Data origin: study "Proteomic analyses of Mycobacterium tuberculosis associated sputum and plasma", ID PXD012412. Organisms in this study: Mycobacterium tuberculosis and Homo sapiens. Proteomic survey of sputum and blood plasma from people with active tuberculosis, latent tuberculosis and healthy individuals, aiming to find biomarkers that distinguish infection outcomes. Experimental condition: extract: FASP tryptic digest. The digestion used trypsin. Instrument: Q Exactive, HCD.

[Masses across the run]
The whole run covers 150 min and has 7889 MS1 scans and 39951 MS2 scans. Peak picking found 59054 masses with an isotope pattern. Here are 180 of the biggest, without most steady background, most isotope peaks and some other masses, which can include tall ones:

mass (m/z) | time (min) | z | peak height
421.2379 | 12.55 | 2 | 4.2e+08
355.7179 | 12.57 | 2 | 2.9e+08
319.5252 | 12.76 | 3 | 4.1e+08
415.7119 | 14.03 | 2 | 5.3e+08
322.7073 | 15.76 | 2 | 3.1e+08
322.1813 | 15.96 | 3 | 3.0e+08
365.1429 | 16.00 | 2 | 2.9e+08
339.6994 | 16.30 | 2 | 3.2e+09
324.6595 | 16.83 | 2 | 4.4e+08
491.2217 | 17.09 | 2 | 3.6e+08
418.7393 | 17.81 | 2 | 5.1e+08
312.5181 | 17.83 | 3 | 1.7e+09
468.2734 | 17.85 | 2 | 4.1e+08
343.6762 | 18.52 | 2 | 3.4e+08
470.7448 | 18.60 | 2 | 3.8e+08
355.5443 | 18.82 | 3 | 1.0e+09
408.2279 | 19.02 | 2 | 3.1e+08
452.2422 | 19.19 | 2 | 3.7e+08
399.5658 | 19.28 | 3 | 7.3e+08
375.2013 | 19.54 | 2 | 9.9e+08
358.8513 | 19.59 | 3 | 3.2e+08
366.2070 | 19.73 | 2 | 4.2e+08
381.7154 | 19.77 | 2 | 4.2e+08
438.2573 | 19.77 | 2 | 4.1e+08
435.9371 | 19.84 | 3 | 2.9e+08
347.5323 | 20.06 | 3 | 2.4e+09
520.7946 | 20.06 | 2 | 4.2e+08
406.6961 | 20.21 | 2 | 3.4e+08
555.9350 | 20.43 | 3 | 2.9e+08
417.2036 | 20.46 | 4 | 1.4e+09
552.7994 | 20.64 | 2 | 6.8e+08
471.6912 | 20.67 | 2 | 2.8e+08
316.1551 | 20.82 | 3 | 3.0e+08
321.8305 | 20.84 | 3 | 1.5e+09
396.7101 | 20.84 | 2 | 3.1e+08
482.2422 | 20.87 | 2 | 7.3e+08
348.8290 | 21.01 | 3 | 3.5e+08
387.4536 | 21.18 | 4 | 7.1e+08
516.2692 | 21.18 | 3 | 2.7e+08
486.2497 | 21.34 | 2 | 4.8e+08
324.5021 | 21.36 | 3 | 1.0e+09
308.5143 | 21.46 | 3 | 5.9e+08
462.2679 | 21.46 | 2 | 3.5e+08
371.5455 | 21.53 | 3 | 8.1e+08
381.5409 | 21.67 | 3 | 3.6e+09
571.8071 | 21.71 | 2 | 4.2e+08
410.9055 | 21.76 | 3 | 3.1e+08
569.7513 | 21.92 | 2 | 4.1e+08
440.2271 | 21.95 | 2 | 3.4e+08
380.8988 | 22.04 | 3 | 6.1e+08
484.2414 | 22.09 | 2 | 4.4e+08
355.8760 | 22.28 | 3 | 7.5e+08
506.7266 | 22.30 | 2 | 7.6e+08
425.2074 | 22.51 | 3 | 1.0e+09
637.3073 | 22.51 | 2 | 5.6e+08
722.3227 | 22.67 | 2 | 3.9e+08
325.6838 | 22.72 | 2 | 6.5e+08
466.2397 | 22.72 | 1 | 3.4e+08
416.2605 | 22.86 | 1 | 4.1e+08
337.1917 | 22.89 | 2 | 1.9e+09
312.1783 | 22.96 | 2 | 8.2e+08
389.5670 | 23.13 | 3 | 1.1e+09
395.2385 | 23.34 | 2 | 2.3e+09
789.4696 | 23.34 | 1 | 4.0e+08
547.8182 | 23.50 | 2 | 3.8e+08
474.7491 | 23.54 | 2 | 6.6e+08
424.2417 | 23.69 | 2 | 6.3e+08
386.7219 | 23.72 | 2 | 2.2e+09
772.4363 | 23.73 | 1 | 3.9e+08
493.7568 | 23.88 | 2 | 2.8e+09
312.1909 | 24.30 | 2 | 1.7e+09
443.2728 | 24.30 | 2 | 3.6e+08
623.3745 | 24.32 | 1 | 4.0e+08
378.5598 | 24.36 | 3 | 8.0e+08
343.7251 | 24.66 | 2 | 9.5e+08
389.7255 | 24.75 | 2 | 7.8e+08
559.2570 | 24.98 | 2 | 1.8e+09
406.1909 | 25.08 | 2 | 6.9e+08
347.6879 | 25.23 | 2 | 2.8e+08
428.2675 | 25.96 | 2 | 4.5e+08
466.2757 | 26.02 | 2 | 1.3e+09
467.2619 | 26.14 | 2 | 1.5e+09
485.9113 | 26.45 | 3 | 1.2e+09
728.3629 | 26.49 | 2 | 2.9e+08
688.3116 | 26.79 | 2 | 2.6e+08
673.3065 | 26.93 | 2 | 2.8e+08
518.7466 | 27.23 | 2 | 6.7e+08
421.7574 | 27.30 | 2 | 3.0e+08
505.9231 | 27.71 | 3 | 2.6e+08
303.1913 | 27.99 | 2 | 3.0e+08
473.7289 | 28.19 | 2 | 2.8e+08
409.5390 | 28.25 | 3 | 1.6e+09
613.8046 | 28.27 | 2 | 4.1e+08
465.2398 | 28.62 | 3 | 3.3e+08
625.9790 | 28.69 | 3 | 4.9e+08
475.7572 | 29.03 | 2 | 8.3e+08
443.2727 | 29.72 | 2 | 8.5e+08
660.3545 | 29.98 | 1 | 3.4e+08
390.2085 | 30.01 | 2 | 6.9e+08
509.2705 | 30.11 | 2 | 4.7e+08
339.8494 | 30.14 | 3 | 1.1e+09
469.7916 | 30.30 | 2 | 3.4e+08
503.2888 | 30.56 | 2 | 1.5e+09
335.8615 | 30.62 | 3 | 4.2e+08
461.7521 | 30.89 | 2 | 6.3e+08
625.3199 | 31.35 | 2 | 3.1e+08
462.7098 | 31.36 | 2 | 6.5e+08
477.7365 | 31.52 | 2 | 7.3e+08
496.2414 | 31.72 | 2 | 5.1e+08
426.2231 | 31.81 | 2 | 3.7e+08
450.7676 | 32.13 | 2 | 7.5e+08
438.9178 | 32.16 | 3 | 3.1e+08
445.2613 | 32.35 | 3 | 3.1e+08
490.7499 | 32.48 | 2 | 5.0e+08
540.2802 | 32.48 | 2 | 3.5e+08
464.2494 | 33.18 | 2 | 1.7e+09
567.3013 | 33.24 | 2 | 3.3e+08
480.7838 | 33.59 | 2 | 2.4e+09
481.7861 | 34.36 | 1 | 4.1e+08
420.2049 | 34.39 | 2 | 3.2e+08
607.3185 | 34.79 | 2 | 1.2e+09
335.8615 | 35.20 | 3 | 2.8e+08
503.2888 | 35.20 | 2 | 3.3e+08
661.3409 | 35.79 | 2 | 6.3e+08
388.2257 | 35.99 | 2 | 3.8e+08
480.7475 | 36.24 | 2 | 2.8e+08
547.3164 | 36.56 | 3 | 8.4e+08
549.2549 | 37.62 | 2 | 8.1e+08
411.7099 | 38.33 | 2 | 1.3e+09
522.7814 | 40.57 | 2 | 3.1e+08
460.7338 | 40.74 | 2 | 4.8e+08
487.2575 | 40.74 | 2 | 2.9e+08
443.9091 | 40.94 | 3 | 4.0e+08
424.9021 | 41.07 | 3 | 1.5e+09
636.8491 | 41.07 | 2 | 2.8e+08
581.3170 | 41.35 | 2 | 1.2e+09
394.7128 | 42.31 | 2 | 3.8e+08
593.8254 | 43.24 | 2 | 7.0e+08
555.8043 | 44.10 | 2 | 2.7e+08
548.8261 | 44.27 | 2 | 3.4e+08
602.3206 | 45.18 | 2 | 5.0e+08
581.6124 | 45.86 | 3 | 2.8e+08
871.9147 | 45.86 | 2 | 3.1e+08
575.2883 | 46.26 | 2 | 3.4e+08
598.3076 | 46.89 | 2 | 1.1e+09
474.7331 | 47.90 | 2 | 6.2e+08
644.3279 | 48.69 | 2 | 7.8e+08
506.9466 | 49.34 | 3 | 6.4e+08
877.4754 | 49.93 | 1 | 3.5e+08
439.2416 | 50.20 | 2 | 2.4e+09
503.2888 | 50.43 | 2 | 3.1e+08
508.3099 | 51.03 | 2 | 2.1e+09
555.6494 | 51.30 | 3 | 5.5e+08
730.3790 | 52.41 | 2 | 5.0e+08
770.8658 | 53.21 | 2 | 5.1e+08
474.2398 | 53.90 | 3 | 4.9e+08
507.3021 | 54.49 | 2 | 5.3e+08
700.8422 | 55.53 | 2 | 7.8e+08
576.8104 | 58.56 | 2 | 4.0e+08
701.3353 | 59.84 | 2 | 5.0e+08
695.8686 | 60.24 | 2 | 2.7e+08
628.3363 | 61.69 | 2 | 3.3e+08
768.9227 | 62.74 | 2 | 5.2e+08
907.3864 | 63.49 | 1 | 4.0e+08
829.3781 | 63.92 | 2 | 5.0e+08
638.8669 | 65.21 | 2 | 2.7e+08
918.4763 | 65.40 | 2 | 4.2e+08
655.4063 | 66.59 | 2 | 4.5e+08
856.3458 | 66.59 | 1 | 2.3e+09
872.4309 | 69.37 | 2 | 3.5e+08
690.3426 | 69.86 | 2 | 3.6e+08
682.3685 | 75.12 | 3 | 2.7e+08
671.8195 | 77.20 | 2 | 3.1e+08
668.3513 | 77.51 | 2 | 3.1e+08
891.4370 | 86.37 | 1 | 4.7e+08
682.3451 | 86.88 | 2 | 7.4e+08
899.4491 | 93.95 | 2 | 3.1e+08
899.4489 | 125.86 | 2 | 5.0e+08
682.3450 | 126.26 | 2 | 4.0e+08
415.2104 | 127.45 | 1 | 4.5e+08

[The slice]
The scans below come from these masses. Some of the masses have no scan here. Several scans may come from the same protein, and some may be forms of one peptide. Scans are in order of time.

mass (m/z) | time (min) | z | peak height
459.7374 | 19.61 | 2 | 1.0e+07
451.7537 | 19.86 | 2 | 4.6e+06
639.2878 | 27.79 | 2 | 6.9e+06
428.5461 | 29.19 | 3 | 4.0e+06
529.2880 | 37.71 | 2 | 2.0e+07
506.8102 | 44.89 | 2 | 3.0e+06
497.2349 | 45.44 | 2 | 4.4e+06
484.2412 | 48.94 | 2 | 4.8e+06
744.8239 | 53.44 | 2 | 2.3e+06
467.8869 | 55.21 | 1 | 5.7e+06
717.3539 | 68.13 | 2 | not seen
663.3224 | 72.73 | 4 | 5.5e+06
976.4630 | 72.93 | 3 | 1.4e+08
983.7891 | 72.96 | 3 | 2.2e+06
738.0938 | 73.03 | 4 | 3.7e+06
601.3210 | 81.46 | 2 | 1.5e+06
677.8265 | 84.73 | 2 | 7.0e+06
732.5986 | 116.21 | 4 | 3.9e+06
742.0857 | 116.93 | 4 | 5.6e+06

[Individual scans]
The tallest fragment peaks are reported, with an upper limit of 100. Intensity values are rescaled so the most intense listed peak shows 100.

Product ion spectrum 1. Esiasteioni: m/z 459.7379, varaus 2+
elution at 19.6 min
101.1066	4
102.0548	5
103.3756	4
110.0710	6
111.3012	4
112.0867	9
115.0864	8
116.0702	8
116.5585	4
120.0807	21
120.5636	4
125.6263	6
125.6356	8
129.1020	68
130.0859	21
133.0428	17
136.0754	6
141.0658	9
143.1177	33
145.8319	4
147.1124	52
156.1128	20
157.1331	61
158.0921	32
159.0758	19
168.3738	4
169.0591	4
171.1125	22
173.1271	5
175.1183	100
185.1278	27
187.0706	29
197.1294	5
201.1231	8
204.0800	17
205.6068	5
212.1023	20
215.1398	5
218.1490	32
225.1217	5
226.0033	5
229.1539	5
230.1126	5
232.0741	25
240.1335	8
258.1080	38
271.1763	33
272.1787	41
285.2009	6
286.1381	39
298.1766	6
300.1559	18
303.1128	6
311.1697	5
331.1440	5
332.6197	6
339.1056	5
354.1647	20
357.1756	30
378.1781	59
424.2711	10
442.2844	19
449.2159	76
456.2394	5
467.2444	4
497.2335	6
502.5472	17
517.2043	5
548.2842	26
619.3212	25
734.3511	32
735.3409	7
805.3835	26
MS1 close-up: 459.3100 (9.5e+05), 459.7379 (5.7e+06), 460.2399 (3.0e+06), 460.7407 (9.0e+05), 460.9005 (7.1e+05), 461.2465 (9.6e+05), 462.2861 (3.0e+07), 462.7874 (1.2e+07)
Labelled peaks: 147.11: y1 +K | 218.15: y2 +A | 378.18: y3 +C(cam) | 449.22: y4 +A | 548.28: y5 +V | 619.32: y6 +A | 734.35: y7 +D | 805.38: y8 +A | 185.13: b2 +IA | 300.16: b3 +D | 129.10: y1-H2O | 130.09: y1-NH3 | 201.12: y2-NH3 | 157.13: a2 | 258.11: internal ADA | 286.14: internal DAV | 303.11: internal AC(cam)A | 331.14: internal VAC(cam) | 357.18: internal ADAV | 101.11: K immonium | 133.04: C(cam) immonium
Suggested sequence: IADAVAC(cam)AK
Assignment confidence: firm

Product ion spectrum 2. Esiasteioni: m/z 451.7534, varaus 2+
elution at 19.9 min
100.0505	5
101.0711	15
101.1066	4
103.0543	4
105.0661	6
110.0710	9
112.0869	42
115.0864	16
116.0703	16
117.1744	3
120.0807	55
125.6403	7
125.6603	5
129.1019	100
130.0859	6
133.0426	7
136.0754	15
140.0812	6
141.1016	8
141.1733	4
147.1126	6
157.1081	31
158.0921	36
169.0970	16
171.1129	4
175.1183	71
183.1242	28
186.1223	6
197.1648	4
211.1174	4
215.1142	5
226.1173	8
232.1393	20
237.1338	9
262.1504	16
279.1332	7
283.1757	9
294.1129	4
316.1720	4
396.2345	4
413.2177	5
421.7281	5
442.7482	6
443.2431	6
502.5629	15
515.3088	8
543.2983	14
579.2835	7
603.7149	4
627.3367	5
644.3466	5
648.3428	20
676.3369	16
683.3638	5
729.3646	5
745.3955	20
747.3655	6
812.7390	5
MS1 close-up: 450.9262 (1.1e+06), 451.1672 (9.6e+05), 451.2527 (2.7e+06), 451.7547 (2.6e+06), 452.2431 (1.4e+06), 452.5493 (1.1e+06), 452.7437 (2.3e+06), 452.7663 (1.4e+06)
Labelled peaks: 175.12: y1 +R | 515.31: y4 +RSP | 644.35: y5 +E | 745.40: y6 +T | 543.30: b4 | 157.11: y1-H2O | 158.09: y1-NH3 | 112.09: R-NH3 immonium
Suggested sequence: RTERSPR as its M+1 isotope
Assignment confidence: fair
Other contenders: RTWVSPR as its M+1 isotope (speculative)
Different peptides fit this precursor.

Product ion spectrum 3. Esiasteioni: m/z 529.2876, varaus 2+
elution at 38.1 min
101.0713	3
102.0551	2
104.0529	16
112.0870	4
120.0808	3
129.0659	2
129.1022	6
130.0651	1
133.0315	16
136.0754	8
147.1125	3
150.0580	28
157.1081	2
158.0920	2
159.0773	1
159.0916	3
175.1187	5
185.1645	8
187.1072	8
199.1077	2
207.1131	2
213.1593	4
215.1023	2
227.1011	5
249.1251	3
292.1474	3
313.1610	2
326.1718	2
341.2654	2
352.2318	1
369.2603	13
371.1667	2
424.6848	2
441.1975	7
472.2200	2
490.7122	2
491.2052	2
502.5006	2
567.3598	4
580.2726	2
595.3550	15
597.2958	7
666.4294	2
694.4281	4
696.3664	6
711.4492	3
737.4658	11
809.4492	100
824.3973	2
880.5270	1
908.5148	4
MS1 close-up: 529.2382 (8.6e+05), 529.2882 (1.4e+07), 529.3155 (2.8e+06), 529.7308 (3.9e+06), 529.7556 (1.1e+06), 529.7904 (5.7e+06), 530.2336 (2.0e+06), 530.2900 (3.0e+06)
Labelled peaks: 150.06: y1 +M | 249.13: y2 +V | 213.16: b2 +LV | 369.26: b3 +R | 595.36: b5 +PE | 694.43: b6 +V | 809.45: b7 +D | 908.51: b8 +V | 352.23: b3-NH3 | 185.16: a2 | 341.27: a3 | 567.36: a5 | 666.43: a6 | 880.53: a8 | 187.11: internal VD-CO | 199.11: internal PE-CO | 215.10: internal VD | 227.10: internal PE | 326.17: internal PEV | 441.20: internal PEVD | 102.06: E immonium | 104.05: M immonium | 112.09: R-NH3 immonium
Suggested sequence: LVRPEVDVM
Assignment confidence: firm

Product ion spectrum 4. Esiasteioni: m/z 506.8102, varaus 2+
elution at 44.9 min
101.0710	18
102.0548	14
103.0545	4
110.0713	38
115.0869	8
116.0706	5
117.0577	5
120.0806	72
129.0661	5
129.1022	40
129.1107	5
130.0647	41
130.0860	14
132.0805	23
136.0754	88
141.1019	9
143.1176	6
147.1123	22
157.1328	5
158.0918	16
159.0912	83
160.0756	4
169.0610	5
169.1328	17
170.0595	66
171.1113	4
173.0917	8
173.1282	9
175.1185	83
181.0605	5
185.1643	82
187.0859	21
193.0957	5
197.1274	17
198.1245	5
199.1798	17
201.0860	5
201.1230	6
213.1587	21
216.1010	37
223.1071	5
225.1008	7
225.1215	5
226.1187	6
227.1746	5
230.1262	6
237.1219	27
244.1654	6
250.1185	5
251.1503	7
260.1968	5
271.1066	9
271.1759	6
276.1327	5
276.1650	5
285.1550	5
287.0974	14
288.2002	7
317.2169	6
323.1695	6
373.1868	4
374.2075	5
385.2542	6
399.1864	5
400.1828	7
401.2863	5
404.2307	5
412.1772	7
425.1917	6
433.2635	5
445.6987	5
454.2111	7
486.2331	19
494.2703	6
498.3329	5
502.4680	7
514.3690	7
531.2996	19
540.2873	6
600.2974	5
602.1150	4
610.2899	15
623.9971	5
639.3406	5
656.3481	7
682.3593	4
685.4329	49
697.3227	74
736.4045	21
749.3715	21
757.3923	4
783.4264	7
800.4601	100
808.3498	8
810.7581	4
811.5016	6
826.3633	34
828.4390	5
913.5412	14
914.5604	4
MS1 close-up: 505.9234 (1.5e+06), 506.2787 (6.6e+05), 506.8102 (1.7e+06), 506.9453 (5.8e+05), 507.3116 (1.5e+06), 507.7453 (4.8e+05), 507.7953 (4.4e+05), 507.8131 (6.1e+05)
Labelled peaks: 175.12: y1 +R | 288.20: y2 +I | 401.29: y3 +I | 514.37: y4 +L | 685.43: y6 +GN | 800.46: y7 +D | 913.54: y8 +L | 213.16: b2 +VL | 158.09: y1-NH3 | 271.18: y2-NH3 | 783.43: y7-NH3 | 185.16: a2 | 285.16: internal GNL | 287.10: internal DGN | 400.18: internal LDGN
Suggested sequence: VLDGNLIIR
Assignment confidence: firm

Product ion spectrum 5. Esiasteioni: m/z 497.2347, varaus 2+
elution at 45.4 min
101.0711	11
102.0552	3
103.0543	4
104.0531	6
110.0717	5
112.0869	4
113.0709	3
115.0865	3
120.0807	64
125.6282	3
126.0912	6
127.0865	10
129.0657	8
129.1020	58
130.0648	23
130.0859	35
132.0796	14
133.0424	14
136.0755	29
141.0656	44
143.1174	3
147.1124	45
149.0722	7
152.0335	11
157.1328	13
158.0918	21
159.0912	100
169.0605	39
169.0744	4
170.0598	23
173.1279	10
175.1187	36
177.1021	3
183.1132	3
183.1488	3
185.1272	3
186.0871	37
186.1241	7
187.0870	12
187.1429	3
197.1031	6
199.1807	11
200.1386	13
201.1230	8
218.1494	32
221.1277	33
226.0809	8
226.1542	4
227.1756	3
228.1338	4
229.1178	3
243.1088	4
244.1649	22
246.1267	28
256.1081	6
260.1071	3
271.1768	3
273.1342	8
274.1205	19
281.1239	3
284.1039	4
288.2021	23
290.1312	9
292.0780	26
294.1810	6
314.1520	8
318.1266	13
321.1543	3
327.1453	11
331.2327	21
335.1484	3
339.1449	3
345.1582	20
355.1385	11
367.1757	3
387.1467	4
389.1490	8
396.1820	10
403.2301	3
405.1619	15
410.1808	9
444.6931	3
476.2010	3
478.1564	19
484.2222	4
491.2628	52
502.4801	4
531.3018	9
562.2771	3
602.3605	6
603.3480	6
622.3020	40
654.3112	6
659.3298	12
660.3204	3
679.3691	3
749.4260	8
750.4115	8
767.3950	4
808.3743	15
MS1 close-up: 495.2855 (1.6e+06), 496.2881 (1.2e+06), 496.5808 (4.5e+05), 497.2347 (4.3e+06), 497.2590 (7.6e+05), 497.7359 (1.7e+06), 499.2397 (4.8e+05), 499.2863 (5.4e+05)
Labelled peaks: 147.11: y1 +K | 218.15: y2 +A | 331.23: y3 +L | 491.26: y4 +C(cam) | 622.30: y5 +M | 808.37: y6 +W | 186.09: b2 +AN | 129.10: y1-H2O | 130.09: y1-NH3 | 200.14: y2-H2O | 201.12: y2-NH3 | 396.18: y6-NH3^2 | 169.06: b2-NH3 | 355.14: b3-NH3 | 158.09: a2 | 345.16: internal C(cam)LA | 405.16: internal MC(cam)L | 476.20: internal MC(cam)LA | 478.16: internal WMC(cam) | 104.05: M immonium | 133.04: C(cam) immonium | 159.09: W immonium
Suggested sequence: ANWMC(cam)LAK
Assignment confidence: firm

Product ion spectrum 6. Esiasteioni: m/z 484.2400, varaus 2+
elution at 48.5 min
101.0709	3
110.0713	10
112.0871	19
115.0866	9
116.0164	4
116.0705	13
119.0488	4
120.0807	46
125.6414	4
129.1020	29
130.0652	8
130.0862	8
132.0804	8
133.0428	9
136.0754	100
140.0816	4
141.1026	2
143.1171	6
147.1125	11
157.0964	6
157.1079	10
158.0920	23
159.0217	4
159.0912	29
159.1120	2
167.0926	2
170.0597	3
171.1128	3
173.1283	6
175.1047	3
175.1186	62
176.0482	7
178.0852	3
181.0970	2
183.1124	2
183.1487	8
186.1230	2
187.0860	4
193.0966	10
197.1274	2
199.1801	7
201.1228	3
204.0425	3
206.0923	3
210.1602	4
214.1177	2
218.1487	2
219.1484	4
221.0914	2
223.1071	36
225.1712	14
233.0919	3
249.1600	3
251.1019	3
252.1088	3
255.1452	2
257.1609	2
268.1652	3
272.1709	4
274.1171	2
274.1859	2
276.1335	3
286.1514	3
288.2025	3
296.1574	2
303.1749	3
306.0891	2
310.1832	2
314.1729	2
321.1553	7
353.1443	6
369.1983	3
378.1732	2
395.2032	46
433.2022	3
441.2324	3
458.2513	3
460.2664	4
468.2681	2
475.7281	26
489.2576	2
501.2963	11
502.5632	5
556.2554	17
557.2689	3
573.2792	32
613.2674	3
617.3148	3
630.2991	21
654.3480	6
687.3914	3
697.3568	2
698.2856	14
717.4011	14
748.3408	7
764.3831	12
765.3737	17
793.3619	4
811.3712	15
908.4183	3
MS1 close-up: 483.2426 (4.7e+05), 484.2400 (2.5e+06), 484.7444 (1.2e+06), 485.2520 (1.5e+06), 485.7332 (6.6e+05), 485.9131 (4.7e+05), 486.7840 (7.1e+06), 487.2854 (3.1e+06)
Labelled peaks: 175.12: y1 +R | 395.20: y3 +GY | 698.29: y6 +GMD | 811.37: y7 +L | 458.25: b4 | 573.28: b5 +D | 630.30: b6 +G | 793.36: b7 +Y | 157.11: y1-H2O | 158.09: y1-NH3 | 321.16: y2-NH3 | 378.17: y3-NH3 | 310.18: b3-NH3 | 556.26: b5-NH3 | 613.27: b6-NH3 | 475.73: precursor-NH3^2 | 143.12: internal LG-CO | 171.11: internal LG | 193.10: internal GY-CO | 221.09: internal GY | 112.09: R-NH3 immonium | 136.08: Y immonium
Suggested sequence: RLGMDGYR
Assignment confidence: firm

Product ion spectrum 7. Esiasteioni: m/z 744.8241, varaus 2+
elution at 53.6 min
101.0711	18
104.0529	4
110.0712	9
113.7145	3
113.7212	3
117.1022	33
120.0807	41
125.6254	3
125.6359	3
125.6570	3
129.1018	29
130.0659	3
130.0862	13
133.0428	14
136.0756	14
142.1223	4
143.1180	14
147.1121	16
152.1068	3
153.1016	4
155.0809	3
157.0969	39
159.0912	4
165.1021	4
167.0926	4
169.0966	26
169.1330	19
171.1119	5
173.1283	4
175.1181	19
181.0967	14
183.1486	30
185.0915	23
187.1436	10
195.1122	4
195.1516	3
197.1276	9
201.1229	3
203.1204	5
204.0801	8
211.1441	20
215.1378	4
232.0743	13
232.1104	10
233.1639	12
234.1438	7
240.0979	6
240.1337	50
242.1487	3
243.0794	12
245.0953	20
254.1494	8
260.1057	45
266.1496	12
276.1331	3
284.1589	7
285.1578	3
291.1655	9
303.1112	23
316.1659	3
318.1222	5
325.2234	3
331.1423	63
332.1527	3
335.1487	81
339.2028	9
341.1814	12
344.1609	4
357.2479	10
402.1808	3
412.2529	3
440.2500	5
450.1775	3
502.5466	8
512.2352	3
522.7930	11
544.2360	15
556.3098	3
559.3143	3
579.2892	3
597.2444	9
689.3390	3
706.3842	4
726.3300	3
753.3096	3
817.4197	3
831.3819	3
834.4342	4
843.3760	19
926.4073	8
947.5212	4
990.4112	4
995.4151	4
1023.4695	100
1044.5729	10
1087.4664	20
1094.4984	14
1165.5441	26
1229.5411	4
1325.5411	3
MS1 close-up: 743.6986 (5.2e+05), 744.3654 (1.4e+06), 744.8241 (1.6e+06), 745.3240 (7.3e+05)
Labelled peaks: 175.12: y1 +R | 335.15: y2 +C(cam) | 450.18: y3 +D | 597.24: y4 +F | 843.38: y6 +VF | 990.41: y7 +M(ox) | 1087.47: y8 +P | 544.24: y8^2 | 1229.54: y10 +AA | 260.11: b2 +VC(cam) | 331.14: b3 +A | 402.18: b4 +A | 318.12: y2-NH3 | 1023.47: y8-CH4SO | 512.24: y8-CH4SO^2 | 1094.50: y9-CH4SO | 1165.54: y10-CH4SO | 232.11: a2 | 240.13: internal AAP | 303.11: internal C(cam)AA | 344.16: internal PM(ox)V | 104.05: M immonium | 120.08: F immonium | 133.04: C(cam) immonium
Suggested sequence: VC(cam)AAPM(ox)VFFDC(cam)R
Assignment confidence: firm

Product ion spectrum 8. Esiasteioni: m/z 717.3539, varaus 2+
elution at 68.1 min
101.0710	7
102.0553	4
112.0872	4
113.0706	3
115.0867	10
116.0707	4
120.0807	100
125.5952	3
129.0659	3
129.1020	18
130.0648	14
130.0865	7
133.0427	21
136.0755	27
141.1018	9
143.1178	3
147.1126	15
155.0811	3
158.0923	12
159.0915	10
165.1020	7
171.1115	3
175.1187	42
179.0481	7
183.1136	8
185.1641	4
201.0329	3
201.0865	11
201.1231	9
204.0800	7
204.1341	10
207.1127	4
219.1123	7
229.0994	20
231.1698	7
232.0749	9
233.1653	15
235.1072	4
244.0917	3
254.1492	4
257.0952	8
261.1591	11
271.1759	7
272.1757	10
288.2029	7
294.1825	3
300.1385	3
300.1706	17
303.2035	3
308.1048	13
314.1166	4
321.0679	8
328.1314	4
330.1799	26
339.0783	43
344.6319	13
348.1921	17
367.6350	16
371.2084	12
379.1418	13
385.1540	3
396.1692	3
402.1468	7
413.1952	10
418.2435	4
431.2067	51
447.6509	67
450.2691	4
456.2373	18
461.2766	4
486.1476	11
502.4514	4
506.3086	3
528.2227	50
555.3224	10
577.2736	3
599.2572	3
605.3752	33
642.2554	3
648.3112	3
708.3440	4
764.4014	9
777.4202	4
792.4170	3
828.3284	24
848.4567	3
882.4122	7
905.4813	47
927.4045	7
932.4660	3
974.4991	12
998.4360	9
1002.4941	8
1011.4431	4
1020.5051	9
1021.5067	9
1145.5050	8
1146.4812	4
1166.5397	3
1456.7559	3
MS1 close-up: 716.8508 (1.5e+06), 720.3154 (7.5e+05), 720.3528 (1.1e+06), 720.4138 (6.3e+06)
Labelled peaks: -
Suggested sequence: no peptide assigned

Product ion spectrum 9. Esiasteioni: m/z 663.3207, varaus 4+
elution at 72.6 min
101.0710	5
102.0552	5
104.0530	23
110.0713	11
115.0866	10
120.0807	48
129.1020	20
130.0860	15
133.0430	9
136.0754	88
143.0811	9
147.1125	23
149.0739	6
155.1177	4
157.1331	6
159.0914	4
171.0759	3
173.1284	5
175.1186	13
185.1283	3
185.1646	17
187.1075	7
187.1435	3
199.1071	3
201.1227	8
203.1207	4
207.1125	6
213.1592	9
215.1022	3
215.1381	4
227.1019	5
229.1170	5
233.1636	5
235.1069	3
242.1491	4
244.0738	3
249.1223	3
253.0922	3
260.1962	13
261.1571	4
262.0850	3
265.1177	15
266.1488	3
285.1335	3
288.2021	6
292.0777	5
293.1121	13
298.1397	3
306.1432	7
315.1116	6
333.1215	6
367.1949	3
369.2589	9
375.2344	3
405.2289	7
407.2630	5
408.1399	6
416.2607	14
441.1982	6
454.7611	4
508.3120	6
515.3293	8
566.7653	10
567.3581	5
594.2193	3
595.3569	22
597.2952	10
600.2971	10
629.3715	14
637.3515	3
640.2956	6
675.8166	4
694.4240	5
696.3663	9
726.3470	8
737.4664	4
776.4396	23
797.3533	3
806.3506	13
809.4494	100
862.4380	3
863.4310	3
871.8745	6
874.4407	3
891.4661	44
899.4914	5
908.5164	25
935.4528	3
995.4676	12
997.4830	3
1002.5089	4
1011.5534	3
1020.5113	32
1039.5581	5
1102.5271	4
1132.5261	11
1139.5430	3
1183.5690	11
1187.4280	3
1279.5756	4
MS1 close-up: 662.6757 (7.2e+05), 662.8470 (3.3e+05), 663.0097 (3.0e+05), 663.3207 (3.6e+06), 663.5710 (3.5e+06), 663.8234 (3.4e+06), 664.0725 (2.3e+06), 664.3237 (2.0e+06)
Against scan 3, the neutral mass is about 1592.69 Da heavier. Shared peaks include that scan's b2, b3, b5, b6, b7 and b8.
Labelled peaks: 147.11: y1 +K | 260.20: y2 +L | 407.26: y3 +F | 508.31: y4 +T | 637.35: y5 +E | 995.47: y8 +DNE | 1132.53: y9 +H | 566.77: y9^2 | 1279.58: y10 +F | 640.30: y10^2 | 675.82: y11^2 +A | 726.35: y12^2 +T | 806.35: y13^2 +C(cam) | 871.87: y14^2 +M | 213.16: b2 +LV | 369.26: b3 +R | 595.36: b5 +PE | 694.42: b6 +V | 809.45: b7 +D | 405.23: b7^2 | 908.52: b8 +V | 454.76: b8^2 | 1039.56: b9 +M | 600.30: b10^2 +C(cam) | 129.10: y1-H2O | 130.09: y1-NH3 | 862.44: y7-H2O | 797.35: y13-H2O^2 | 185.16: a2 | 567.36: a5 | 187.11: internal VD-CO | 199.11: internal PE-CO | 201.12: internal EV-CO | 215.10: internal VD | 227.10: internal PE | 229.12: internal EV | 233.16: internal FL-CO | 244.07: internal C(cam)T-H2O | 249.12: internal TF | 253.09: internal HD | 261.16: internal FL | 262.09: internal C(cam)T | 285.13: internal FH | 292.08: internal MC(cam) | 315.11: internal C(cam)TA-H2O | 333.12: internal C(cam)TA | 441.20: internal PEVD | 102.06: E immonium | 104.05: M immonium | 110.07: H immonium | 120.08: F immonium | 133.04: C(cam) immonium
Suggested sequence: LVRPEVDVMC(cam)TAFHDNEETFLK
Assignment confidence: firm

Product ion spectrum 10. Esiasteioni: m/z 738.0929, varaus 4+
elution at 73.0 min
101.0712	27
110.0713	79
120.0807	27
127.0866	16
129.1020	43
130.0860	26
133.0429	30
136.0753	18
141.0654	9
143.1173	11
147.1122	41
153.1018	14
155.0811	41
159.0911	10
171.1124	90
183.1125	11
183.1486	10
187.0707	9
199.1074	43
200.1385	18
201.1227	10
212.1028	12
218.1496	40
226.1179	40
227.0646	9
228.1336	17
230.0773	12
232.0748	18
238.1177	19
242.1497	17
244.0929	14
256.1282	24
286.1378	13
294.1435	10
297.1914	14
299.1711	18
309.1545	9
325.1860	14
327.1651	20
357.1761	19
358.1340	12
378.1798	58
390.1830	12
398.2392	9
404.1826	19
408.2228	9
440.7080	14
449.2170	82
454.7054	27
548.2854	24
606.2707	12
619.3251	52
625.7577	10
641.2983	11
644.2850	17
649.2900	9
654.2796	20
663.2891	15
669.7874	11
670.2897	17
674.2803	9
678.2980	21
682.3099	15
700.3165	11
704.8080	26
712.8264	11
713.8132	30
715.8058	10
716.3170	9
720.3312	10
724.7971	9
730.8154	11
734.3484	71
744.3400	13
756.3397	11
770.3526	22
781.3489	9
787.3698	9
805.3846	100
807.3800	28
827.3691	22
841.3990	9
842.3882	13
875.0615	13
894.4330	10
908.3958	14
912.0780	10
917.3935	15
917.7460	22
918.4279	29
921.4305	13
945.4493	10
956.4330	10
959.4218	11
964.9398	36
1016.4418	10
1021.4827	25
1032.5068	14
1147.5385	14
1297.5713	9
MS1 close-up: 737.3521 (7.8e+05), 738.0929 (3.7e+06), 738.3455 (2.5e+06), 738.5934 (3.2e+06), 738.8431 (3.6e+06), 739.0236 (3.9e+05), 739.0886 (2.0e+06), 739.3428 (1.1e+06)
Relative to scan 1, this peptide measures about 2030.88 Da heavier. Recurring here: scan 1's y1, y2, y3, y4, y5, y6, y7 and y8.
Labelled peaks: 147.11: y1 +K | 218.15: y2 +A | 378.18: y3 +C(cam) | 449.22: y4 +A | 548.29: y5 +V | 619.33: y6 +A | 734.35: y7 +D | 805.38: y8 +A | 1032.51: y10 +NI | 1297.57: y12 +QD(na) | 649.29: y12^2 | 841.40: y16^2 | 921.43: y17^2 +C(cam) | 964.94: y18^2 +S | 875.06: y24^3 | 917.75: y26^3 +GA | 712.83: y27^4 +P | 199.11: b2 +TP | 256.13: b3 +G | 327.17: b4 +A | 908.40: b9 | 454.71: b9^2 | 1021.48: b10 +L | 678.30: b13^2 +SC(cam)S | 713.81: b14^2 +A | 770.35: b15^2 +L | 959.42: b18^2 +LQD(na) | 1016.44: b19^2 +N | 129.10: y1-H2O | 130.09: y1-NH3 | 200.14: y2-H2O | 201.12: y2-NH3 | 787.37: y8-H2O | 956.43: y18-NH3^2 | 238.12: b3-H2O | 309.15: b4-H2O | 408.22: b5-H2O | 669.79: b13-NH3^2 | 704.81: b14-H2O^2 | 171.11: a2 | 228.13: a3 | 299.17: a4 | 127.09: internal PG-CO | 155.08: internal PG | 187.07: internal AD | 226.12: internal PGA | 232.07: internal AC(cam) | 242.15: internal LQ | 286.14: internal DAV | 325.19: internal PGAV | 357.18: internal ADAV | 101.07: Q immonium | 110.07: H immonium | 133.04: C(cam) immonium | 670.29: b13-NH3^2 M+1
Suggested sequence: TPGAVNAC(cam)HLSC(cam)SALLQDNIADAVAC(cam)AK, carrying a sodium ion in place of a proton (+21.982 Da) at an undetermined site
Assignment confidence: good

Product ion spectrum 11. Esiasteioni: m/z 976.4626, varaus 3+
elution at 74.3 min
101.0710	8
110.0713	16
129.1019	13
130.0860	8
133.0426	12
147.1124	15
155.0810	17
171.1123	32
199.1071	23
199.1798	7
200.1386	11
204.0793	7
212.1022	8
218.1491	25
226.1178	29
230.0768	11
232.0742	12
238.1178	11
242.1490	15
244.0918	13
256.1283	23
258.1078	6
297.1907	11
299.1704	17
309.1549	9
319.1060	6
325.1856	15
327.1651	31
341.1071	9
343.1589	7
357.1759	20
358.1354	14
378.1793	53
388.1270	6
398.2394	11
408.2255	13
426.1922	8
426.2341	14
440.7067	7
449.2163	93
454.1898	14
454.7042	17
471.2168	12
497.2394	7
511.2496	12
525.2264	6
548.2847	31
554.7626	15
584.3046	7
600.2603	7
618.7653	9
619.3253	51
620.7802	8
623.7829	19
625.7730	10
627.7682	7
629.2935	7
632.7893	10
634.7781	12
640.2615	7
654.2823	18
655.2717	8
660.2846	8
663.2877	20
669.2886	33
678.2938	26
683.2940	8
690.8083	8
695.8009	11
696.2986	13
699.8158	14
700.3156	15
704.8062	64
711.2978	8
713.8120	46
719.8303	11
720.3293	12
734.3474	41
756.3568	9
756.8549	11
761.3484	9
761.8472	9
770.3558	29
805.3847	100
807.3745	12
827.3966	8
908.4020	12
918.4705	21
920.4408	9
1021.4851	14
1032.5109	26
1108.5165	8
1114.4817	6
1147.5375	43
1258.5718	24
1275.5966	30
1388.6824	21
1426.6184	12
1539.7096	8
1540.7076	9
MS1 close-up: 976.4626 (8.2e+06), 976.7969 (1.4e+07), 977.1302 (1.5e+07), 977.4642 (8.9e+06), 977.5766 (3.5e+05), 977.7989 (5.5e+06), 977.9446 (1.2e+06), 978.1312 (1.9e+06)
Relative to scan 10, the neutral mass is about 21.98 Da lighter. The peaks in common include scan 10's y2, y3, y4, y5, y6, y7, y8 and y10. Shifted by that mass: scan 10's y12 to 1275.60.
Labelled peaks: 147.11: y1 +K | 218.15: y2 +A | 378.18: y3 +C(cam) | 449.22: y4 +A | 548.28: y5 +V | 619.33: y6 +A | 734.35: y7 +D | 805.38: y8 +A | 918.47: y9 +I | 1032.51: y10 +N | 1147.54: y11 +D | 1275.60: y12 +Q | 1388.68: y13 +L | 199.11: b2 +TP | 256.13: b3 +G | 327.17: b4 +A | 426.23: b5 +V | 908.40: b9 | 454.70: b9^2 | 1021.49: b10 +L | 511.25: b10^2 | 1108.52: b11 +S | 554.76: b11^2 | 634.78: b12^2 +C(cam) | 678.29: b13^2 +S | 1426.62: b14 +A | 713.81: b14^2 | 1539.71: b15 +L | 770.36: b15^2 | 129.10: y1-H2O | 130.09: y1-NH3 | 200.14: y2-H2O | 1258.57: y12-NH3 | 629.29: y12-H2O^2 | 238.12: b3-H2O | 309.15: b4-H2O | 408.23: b5-H2O | 625.77: b12-H2O^2 | 669.29: b13-H2O^2 | 704.81: b14-H2O^2 | 761.35: b15-H2O^2 | 761.85: b15-NH3^2 | 171.11: a2 | 299.17: a4 | 398.24: a5 | 155.08: internal PG | 204.08: internal AC(cam)-CO | 226.12: internal PGA | 230.08: internal DN | 232.07: internal AC(cam) | 242.15: internal LQ | 244.09: internal QD | 258.11: internal ADA | 319.11: internal C(cam)SA | 325.19: internal PGAV | 343.16: internal DNI | 357.18: internal LQD | 358.14: internal QDN | 471.22: internal LQDN | 101.07: Q immonium | 110.07: H immonium | 133.04: C(cam) immonium | 1540.71: b15 M+1
Suggested sequence: TPGAVNAC(cam)HLSC(cam)SALLQDNIADAVAC(cam)AK
Assignment confidence: firm

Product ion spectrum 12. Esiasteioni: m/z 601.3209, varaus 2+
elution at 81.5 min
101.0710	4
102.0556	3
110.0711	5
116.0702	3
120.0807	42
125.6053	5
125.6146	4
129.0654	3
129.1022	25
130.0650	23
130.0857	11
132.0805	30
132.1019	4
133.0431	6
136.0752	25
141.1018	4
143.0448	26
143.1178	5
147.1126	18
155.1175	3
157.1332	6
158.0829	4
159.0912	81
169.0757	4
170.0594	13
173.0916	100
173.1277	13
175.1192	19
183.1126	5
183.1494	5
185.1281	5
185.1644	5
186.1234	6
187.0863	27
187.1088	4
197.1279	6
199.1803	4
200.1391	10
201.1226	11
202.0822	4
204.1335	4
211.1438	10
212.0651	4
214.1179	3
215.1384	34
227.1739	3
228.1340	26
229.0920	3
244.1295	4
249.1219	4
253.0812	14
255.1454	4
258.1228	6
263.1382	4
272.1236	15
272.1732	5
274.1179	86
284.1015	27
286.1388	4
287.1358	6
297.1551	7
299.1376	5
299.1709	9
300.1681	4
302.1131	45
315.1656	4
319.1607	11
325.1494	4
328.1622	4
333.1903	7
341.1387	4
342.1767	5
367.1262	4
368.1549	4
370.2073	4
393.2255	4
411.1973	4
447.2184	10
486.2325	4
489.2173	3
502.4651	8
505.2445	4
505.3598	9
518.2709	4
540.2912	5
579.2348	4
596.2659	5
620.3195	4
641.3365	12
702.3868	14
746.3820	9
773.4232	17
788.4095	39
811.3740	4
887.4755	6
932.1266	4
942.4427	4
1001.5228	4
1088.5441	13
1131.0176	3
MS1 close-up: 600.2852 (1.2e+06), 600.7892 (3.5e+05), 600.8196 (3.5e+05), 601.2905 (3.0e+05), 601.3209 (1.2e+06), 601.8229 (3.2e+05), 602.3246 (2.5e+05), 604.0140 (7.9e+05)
Labelled peaks: 175.12: y1 +R | 393.23: y3 +AF | 540.29: y4 +F | 641.34: y5 +T | 788.41: y6 +F | 887.48: y7 +V | 1001.52: y8 +N | 1088.54: y9 +S | 201.12: b2 +IS | 315.17: b3 +N | 183.11: b2-H2O | 297.16: b3-H2O | 173.13: a2 | 120.08: F immonium
Suggested sequence: ISNVFTFAFR
Assignment confidence: firm

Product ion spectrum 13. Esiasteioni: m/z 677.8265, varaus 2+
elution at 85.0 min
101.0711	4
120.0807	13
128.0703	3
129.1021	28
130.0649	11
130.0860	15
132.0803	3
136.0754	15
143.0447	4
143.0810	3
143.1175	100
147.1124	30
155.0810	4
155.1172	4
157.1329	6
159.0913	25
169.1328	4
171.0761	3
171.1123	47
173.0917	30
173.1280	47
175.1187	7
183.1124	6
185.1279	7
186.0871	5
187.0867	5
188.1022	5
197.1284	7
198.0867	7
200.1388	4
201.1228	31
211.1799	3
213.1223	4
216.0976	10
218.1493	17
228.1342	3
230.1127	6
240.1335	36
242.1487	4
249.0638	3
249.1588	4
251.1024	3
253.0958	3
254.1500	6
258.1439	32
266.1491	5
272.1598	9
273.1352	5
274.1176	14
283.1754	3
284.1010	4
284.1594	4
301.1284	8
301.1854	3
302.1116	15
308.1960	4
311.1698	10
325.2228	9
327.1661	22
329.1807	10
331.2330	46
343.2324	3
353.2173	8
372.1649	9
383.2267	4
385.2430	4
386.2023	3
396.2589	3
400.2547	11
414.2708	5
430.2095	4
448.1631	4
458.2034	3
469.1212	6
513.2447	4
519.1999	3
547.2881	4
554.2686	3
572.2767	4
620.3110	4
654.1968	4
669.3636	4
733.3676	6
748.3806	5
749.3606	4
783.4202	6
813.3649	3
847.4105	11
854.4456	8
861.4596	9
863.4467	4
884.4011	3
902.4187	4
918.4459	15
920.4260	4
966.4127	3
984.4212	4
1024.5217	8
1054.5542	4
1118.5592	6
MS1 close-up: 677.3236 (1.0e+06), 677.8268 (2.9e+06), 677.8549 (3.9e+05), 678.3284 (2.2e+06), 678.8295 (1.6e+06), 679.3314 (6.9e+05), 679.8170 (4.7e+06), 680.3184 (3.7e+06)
Relative to scan 5, the neutral mass is about 361.18 Da heavier. Recurring here: scan 5's y1, y2 and y3.
Labelled peaks: 147.11: y1 +K | 218.15: y2 +A | 331.23: y3 +L | 984.42: y8 | 171.11: b2 +GI | 258.14: b3 +S | 129.10: y1-H2O | 130.09: y1-NH3 | 200.14: y2-H2O | 201.12: y2-NH3 | 240.13: b3-H2O | 353.22: b4-H2O | 143.12: a2 | 254.15: internal SLA-H2O | 272.16: internal SLA | 372.16: internal ANW | 385.24: internal ISLA | 386.20: internal SLAN | 469.12: internal WMC(triox) | 159.09: W immonium
Suggested sequence: GISLANWMC(triox)LAK
Assignment confidence: fair

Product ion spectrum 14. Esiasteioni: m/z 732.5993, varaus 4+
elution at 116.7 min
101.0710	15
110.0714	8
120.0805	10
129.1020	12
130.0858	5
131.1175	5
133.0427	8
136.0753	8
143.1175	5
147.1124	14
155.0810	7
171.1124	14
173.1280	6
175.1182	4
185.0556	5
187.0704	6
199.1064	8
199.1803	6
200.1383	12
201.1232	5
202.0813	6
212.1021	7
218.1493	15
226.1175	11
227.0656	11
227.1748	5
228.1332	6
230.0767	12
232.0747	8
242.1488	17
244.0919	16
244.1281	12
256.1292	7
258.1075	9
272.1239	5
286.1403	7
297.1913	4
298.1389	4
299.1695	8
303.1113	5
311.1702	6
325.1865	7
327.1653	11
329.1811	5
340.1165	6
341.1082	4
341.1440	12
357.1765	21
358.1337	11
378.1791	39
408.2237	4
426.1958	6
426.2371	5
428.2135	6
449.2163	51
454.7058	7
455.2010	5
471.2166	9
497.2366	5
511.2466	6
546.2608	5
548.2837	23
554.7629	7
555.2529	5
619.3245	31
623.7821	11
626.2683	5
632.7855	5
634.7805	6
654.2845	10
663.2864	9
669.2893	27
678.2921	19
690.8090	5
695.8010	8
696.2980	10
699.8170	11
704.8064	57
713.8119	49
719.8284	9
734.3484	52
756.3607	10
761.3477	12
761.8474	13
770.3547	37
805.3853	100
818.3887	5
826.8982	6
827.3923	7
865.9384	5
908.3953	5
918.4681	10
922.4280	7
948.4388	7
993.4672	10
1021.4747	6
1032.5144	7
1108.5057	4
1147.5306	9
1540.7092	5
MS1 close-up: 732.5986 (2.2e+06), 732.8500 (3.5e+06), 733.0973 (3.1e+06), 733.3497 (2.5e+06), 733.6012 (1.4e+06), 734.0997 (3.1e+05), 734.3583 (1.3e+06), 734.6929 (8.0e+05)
The same neutral mass as scan 11, at another charge, but 42 min later. The peaks in common include that scan's y4, y5, y6, y7, y8, y9, y10 and y11.
Labelled peaks: 147.11: y1 +K | 218.15: y2 +A | 378.18: y3 +C(cam) | 449.22: y4 +A | 548.28: y5 +V | 619.32: y6 +A | 734.35: y7 +D | 805.39: y8 +A | 918.47: y9 +I | 1032.51: y10 +N | 1147.53: y11 +D | 199.11: b2 +TP | 256.13: b3 +G | 327.17: b4 +A | 426.24: b5 +V | 908.40: b9 | 454.71: b9^2 | 1021.47: b10 +L | 511.25: b10^2 | 1108.51: b11 +S | 554.76: b11^2 | 634.78: b12^2 +C(cam) | 678.29: b13^2 +S | 713.81: b14^2 +A | 770.35: b15^2 +L | 826.90: b16^2 +L | 948.44: b18^2 +QD | 129.10: y1-H2O | 130.09: y1-NH3 | 200.14: y2-H2O | 201.12: y2-NH3 | 408.22: b5-H2O | 626.27: b12-NH3^2 | 669.29: b13-H2O^2 | 704.81: b14-H2O^2 | 761.35: b15-H2O^2 | 761.85: b15-NH3^2 | 818.39: b16-NH3^2 | 171.11: a2 | 228.13: a3 | 299.17: a4 | 155.08: internal PG | 187.07: internal AD | 199.18: internal LL-CO | 202.08: internal DN-CO | 226.12: internal PGA | 227.17: internal LL | 230.08: internal DN | 232.07: internal AC(cam) | 242.15: internal LQ | 244.09: internal QD | 258.11: internal ADA | 286.14: internal DAV | 303.11: internal AC(cam)A | 325.19: internal PGAV | 357.18: internal LQD | 358.13: internal QDN | 471.22: internal LQDN | 101.07: Q immonium | 110.07: H immonium | 133.04: C(cam) immonium | 827.39: b16^2 M+1
Suggested sequence: TPGAVNAC(cam)HLSC(cam)SALLQDNIADAVAC(cam)AK
Assignment confidence: firm

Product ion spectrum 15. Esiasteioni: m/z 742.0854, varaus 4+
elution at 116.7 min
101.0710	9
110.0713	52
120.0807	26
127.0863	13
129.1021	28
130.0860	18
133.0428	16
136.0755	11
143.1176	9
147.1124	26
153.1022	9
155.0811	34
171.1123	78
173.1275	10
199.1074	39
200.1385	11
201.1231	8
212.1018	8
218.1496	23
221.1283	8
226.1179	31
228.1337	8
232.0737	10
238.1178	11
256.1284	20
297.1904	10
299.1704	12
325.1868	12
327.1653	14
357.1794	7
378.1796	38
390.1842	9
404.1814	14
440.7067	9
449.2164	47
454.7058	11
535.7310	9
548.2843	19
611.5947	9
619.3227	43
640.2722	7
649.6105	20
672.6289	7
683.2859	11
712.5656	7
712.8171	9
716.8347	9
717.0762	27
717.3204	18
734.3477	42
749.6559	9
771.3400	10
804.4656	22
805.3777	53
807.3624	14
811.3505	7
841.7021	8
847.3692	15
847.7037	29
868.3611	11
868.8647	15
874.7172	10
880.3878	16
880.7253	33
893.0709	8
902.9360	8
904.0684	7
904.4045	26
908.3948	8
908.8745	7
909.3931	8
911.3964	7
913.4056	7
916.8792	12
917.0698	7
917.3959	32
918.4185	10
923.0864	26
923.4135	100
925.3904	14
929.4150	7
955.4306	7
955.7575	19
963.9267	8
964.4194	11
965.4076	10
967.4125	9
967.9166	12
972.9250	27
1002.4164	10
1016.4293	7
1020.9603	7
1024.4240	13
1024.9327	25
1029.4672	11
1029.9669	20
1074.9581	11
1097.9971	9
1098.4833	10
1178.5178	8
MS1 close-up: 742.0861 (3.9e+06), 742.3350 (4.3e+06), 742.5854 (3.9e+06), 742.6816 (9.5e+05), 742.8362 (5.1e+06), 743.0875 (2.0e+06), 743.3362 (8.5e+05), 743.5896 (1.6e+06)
Compared with scan 14, this peptide measures about 37.94 Da heavier. The peaks in common include scan 14's y1, y2, y3, y4, y5, y6, y7 and y8. Moved by the same mass, divided by the ion's charge: that scan's b18^2 to 967.41.
Labelled peaks: 147.11: y1 +K | 218.15: y2 +A | 378.18: y3 +C(cam) | 449.22: y4 +A | 548.28: y5 +V | 619.32: y6 +A | 734.35: y7 +D | 805.38: y8 +A | 929.42: y17^2 | 972.93: y18^2 +S | 1029.47: y19^2 +L | 1098.00: y20^2 +H | 847.37: y23^3 +NAC(cam) | 880.39: y24^3 +V | 904.07: y25^3 +A | 923.09: y26^3 +G | 955.43: y27^3 +P | 199.11: b2 +TP | 256.13: b3 +G | 327.17: b4 +A | 771.34: b8 | 908.39: b9 +H | 454.71: b9^2 | 967.41: b18^2 | 1024.42: b19^2 +N | 129.10: y1-H2O | 130.09: y1-NH3 | 200.14: y2-H2O | 201.12: y2-NH3 | 717.32: y7-NH3 | 963.93: y18-H2O^2 | 964.42: y18-NH3^2 | 1020.96: y19-NH3^2 | 238.12: b3-H2O | 171.11: a2 | 228.13: a3 | 299.17: a4 | 127.09: internal PG-CO | 155.08: internal PG | 226.12: internal PGA | 232.07: internal AC(cam) | 325.19: internal PGAV | 101.07: Q immonium | 110.07: H immonium | 133.04: C(cam) immonium | 847.70: y23^3 M+1 | 880.73: y24^3 M+1 | 909.39: b9 M+1 | 955.76: y27^3 M+1 | 967.92: b18^2 M+1 | 1024.93: b19^2 M+1 | 1029.97: y19^2 M+1
Suggested sequence: TPGAVNAC(cam)HLSC(cam)SALLQDNIADAVAC(cam)AK with a calcium ion in place of two protons (+37.947 Da); the site is not settled
Assignment confidence: good

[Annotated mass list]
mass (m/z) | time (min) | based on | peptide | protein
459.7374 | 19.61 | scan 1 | IADAVAC(cam)AK | LYZ
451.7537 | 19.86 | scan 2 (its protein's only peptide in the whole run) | RTERSPR as its M+1 isotope (uncertain) | Uncharacterized protein (A0A0T9AXJ1), if the peptide is right (rests on one peptide)
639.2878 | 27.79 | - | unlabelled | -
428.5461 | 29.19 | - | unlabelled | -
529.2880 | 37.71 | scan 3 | LVRPEVDVM | ALB
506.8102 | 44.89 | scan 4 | VLDGNLIIR | ITIH4
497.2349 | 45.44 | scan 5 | ANWMC(cam)LAK | LYZ
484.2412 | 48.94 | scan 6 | RLGMDGYR | LYZ
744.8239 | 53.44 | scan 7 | VC(cam)AAPM(ox)VFFDC(cam)R | MUC5AC
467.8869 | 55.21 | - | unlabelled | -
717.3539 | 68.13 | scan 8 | unlabelled | -
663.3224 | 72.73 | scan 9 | LVRPEVDVMC(cam)TAFHDNEETFLK | ALB
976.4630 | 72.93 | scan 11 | TPGAVNAC(cam)HLSC(cam)SALLQDNIADAVAC(cam)AK | LYZ
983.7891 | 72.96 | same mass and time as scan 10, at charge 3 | TPGAVNAC(cam)HLSC(cam)SALLQDNIADAVAC(cam)AK and a sodium ion in place of a proton (+21.982 Da), position not fixed by the fragments | LYZ
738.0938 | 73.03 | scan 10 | TPGAVNAC(cam)HLSC(cam)SALLQDNIADAVAC(cam)AK, carrying a sodium ion in place of a proton (+21.982 Da) at an undetermined site | LYZ
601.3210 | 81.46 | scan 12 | ISNVFTFAFR | LPO
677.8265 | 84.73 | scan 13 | GISLANWMC(triox)LAK (uncertain) | LYZ, if the peptide is right
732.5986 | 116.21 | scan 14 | TPGAVNAC(cam)HLSC(cam)SALLQDNIADAVAC(cam)AK | LYZ
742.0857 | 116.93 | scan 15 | TPGAVNAC(cam)HLSC(cam)SALLQDNIADAVAC(cam)AK with a calcium ion in place of two protons (+37.947 Da); the site is not settled | LYZ

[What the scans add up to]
- Scans 1, 5, 6, 10, 11, 14 and 15: 4 peptides of Lysozyme C (LYZ, P61626). These scans cover residues 32-39, 44-51 and 88-115 of its 148 residues. Scan 13 may belong here too.
- Scans 3 and 9: 2 peptides of Albumin (ALB, P02768). These scans cover residues 139-160 of its 609 residues.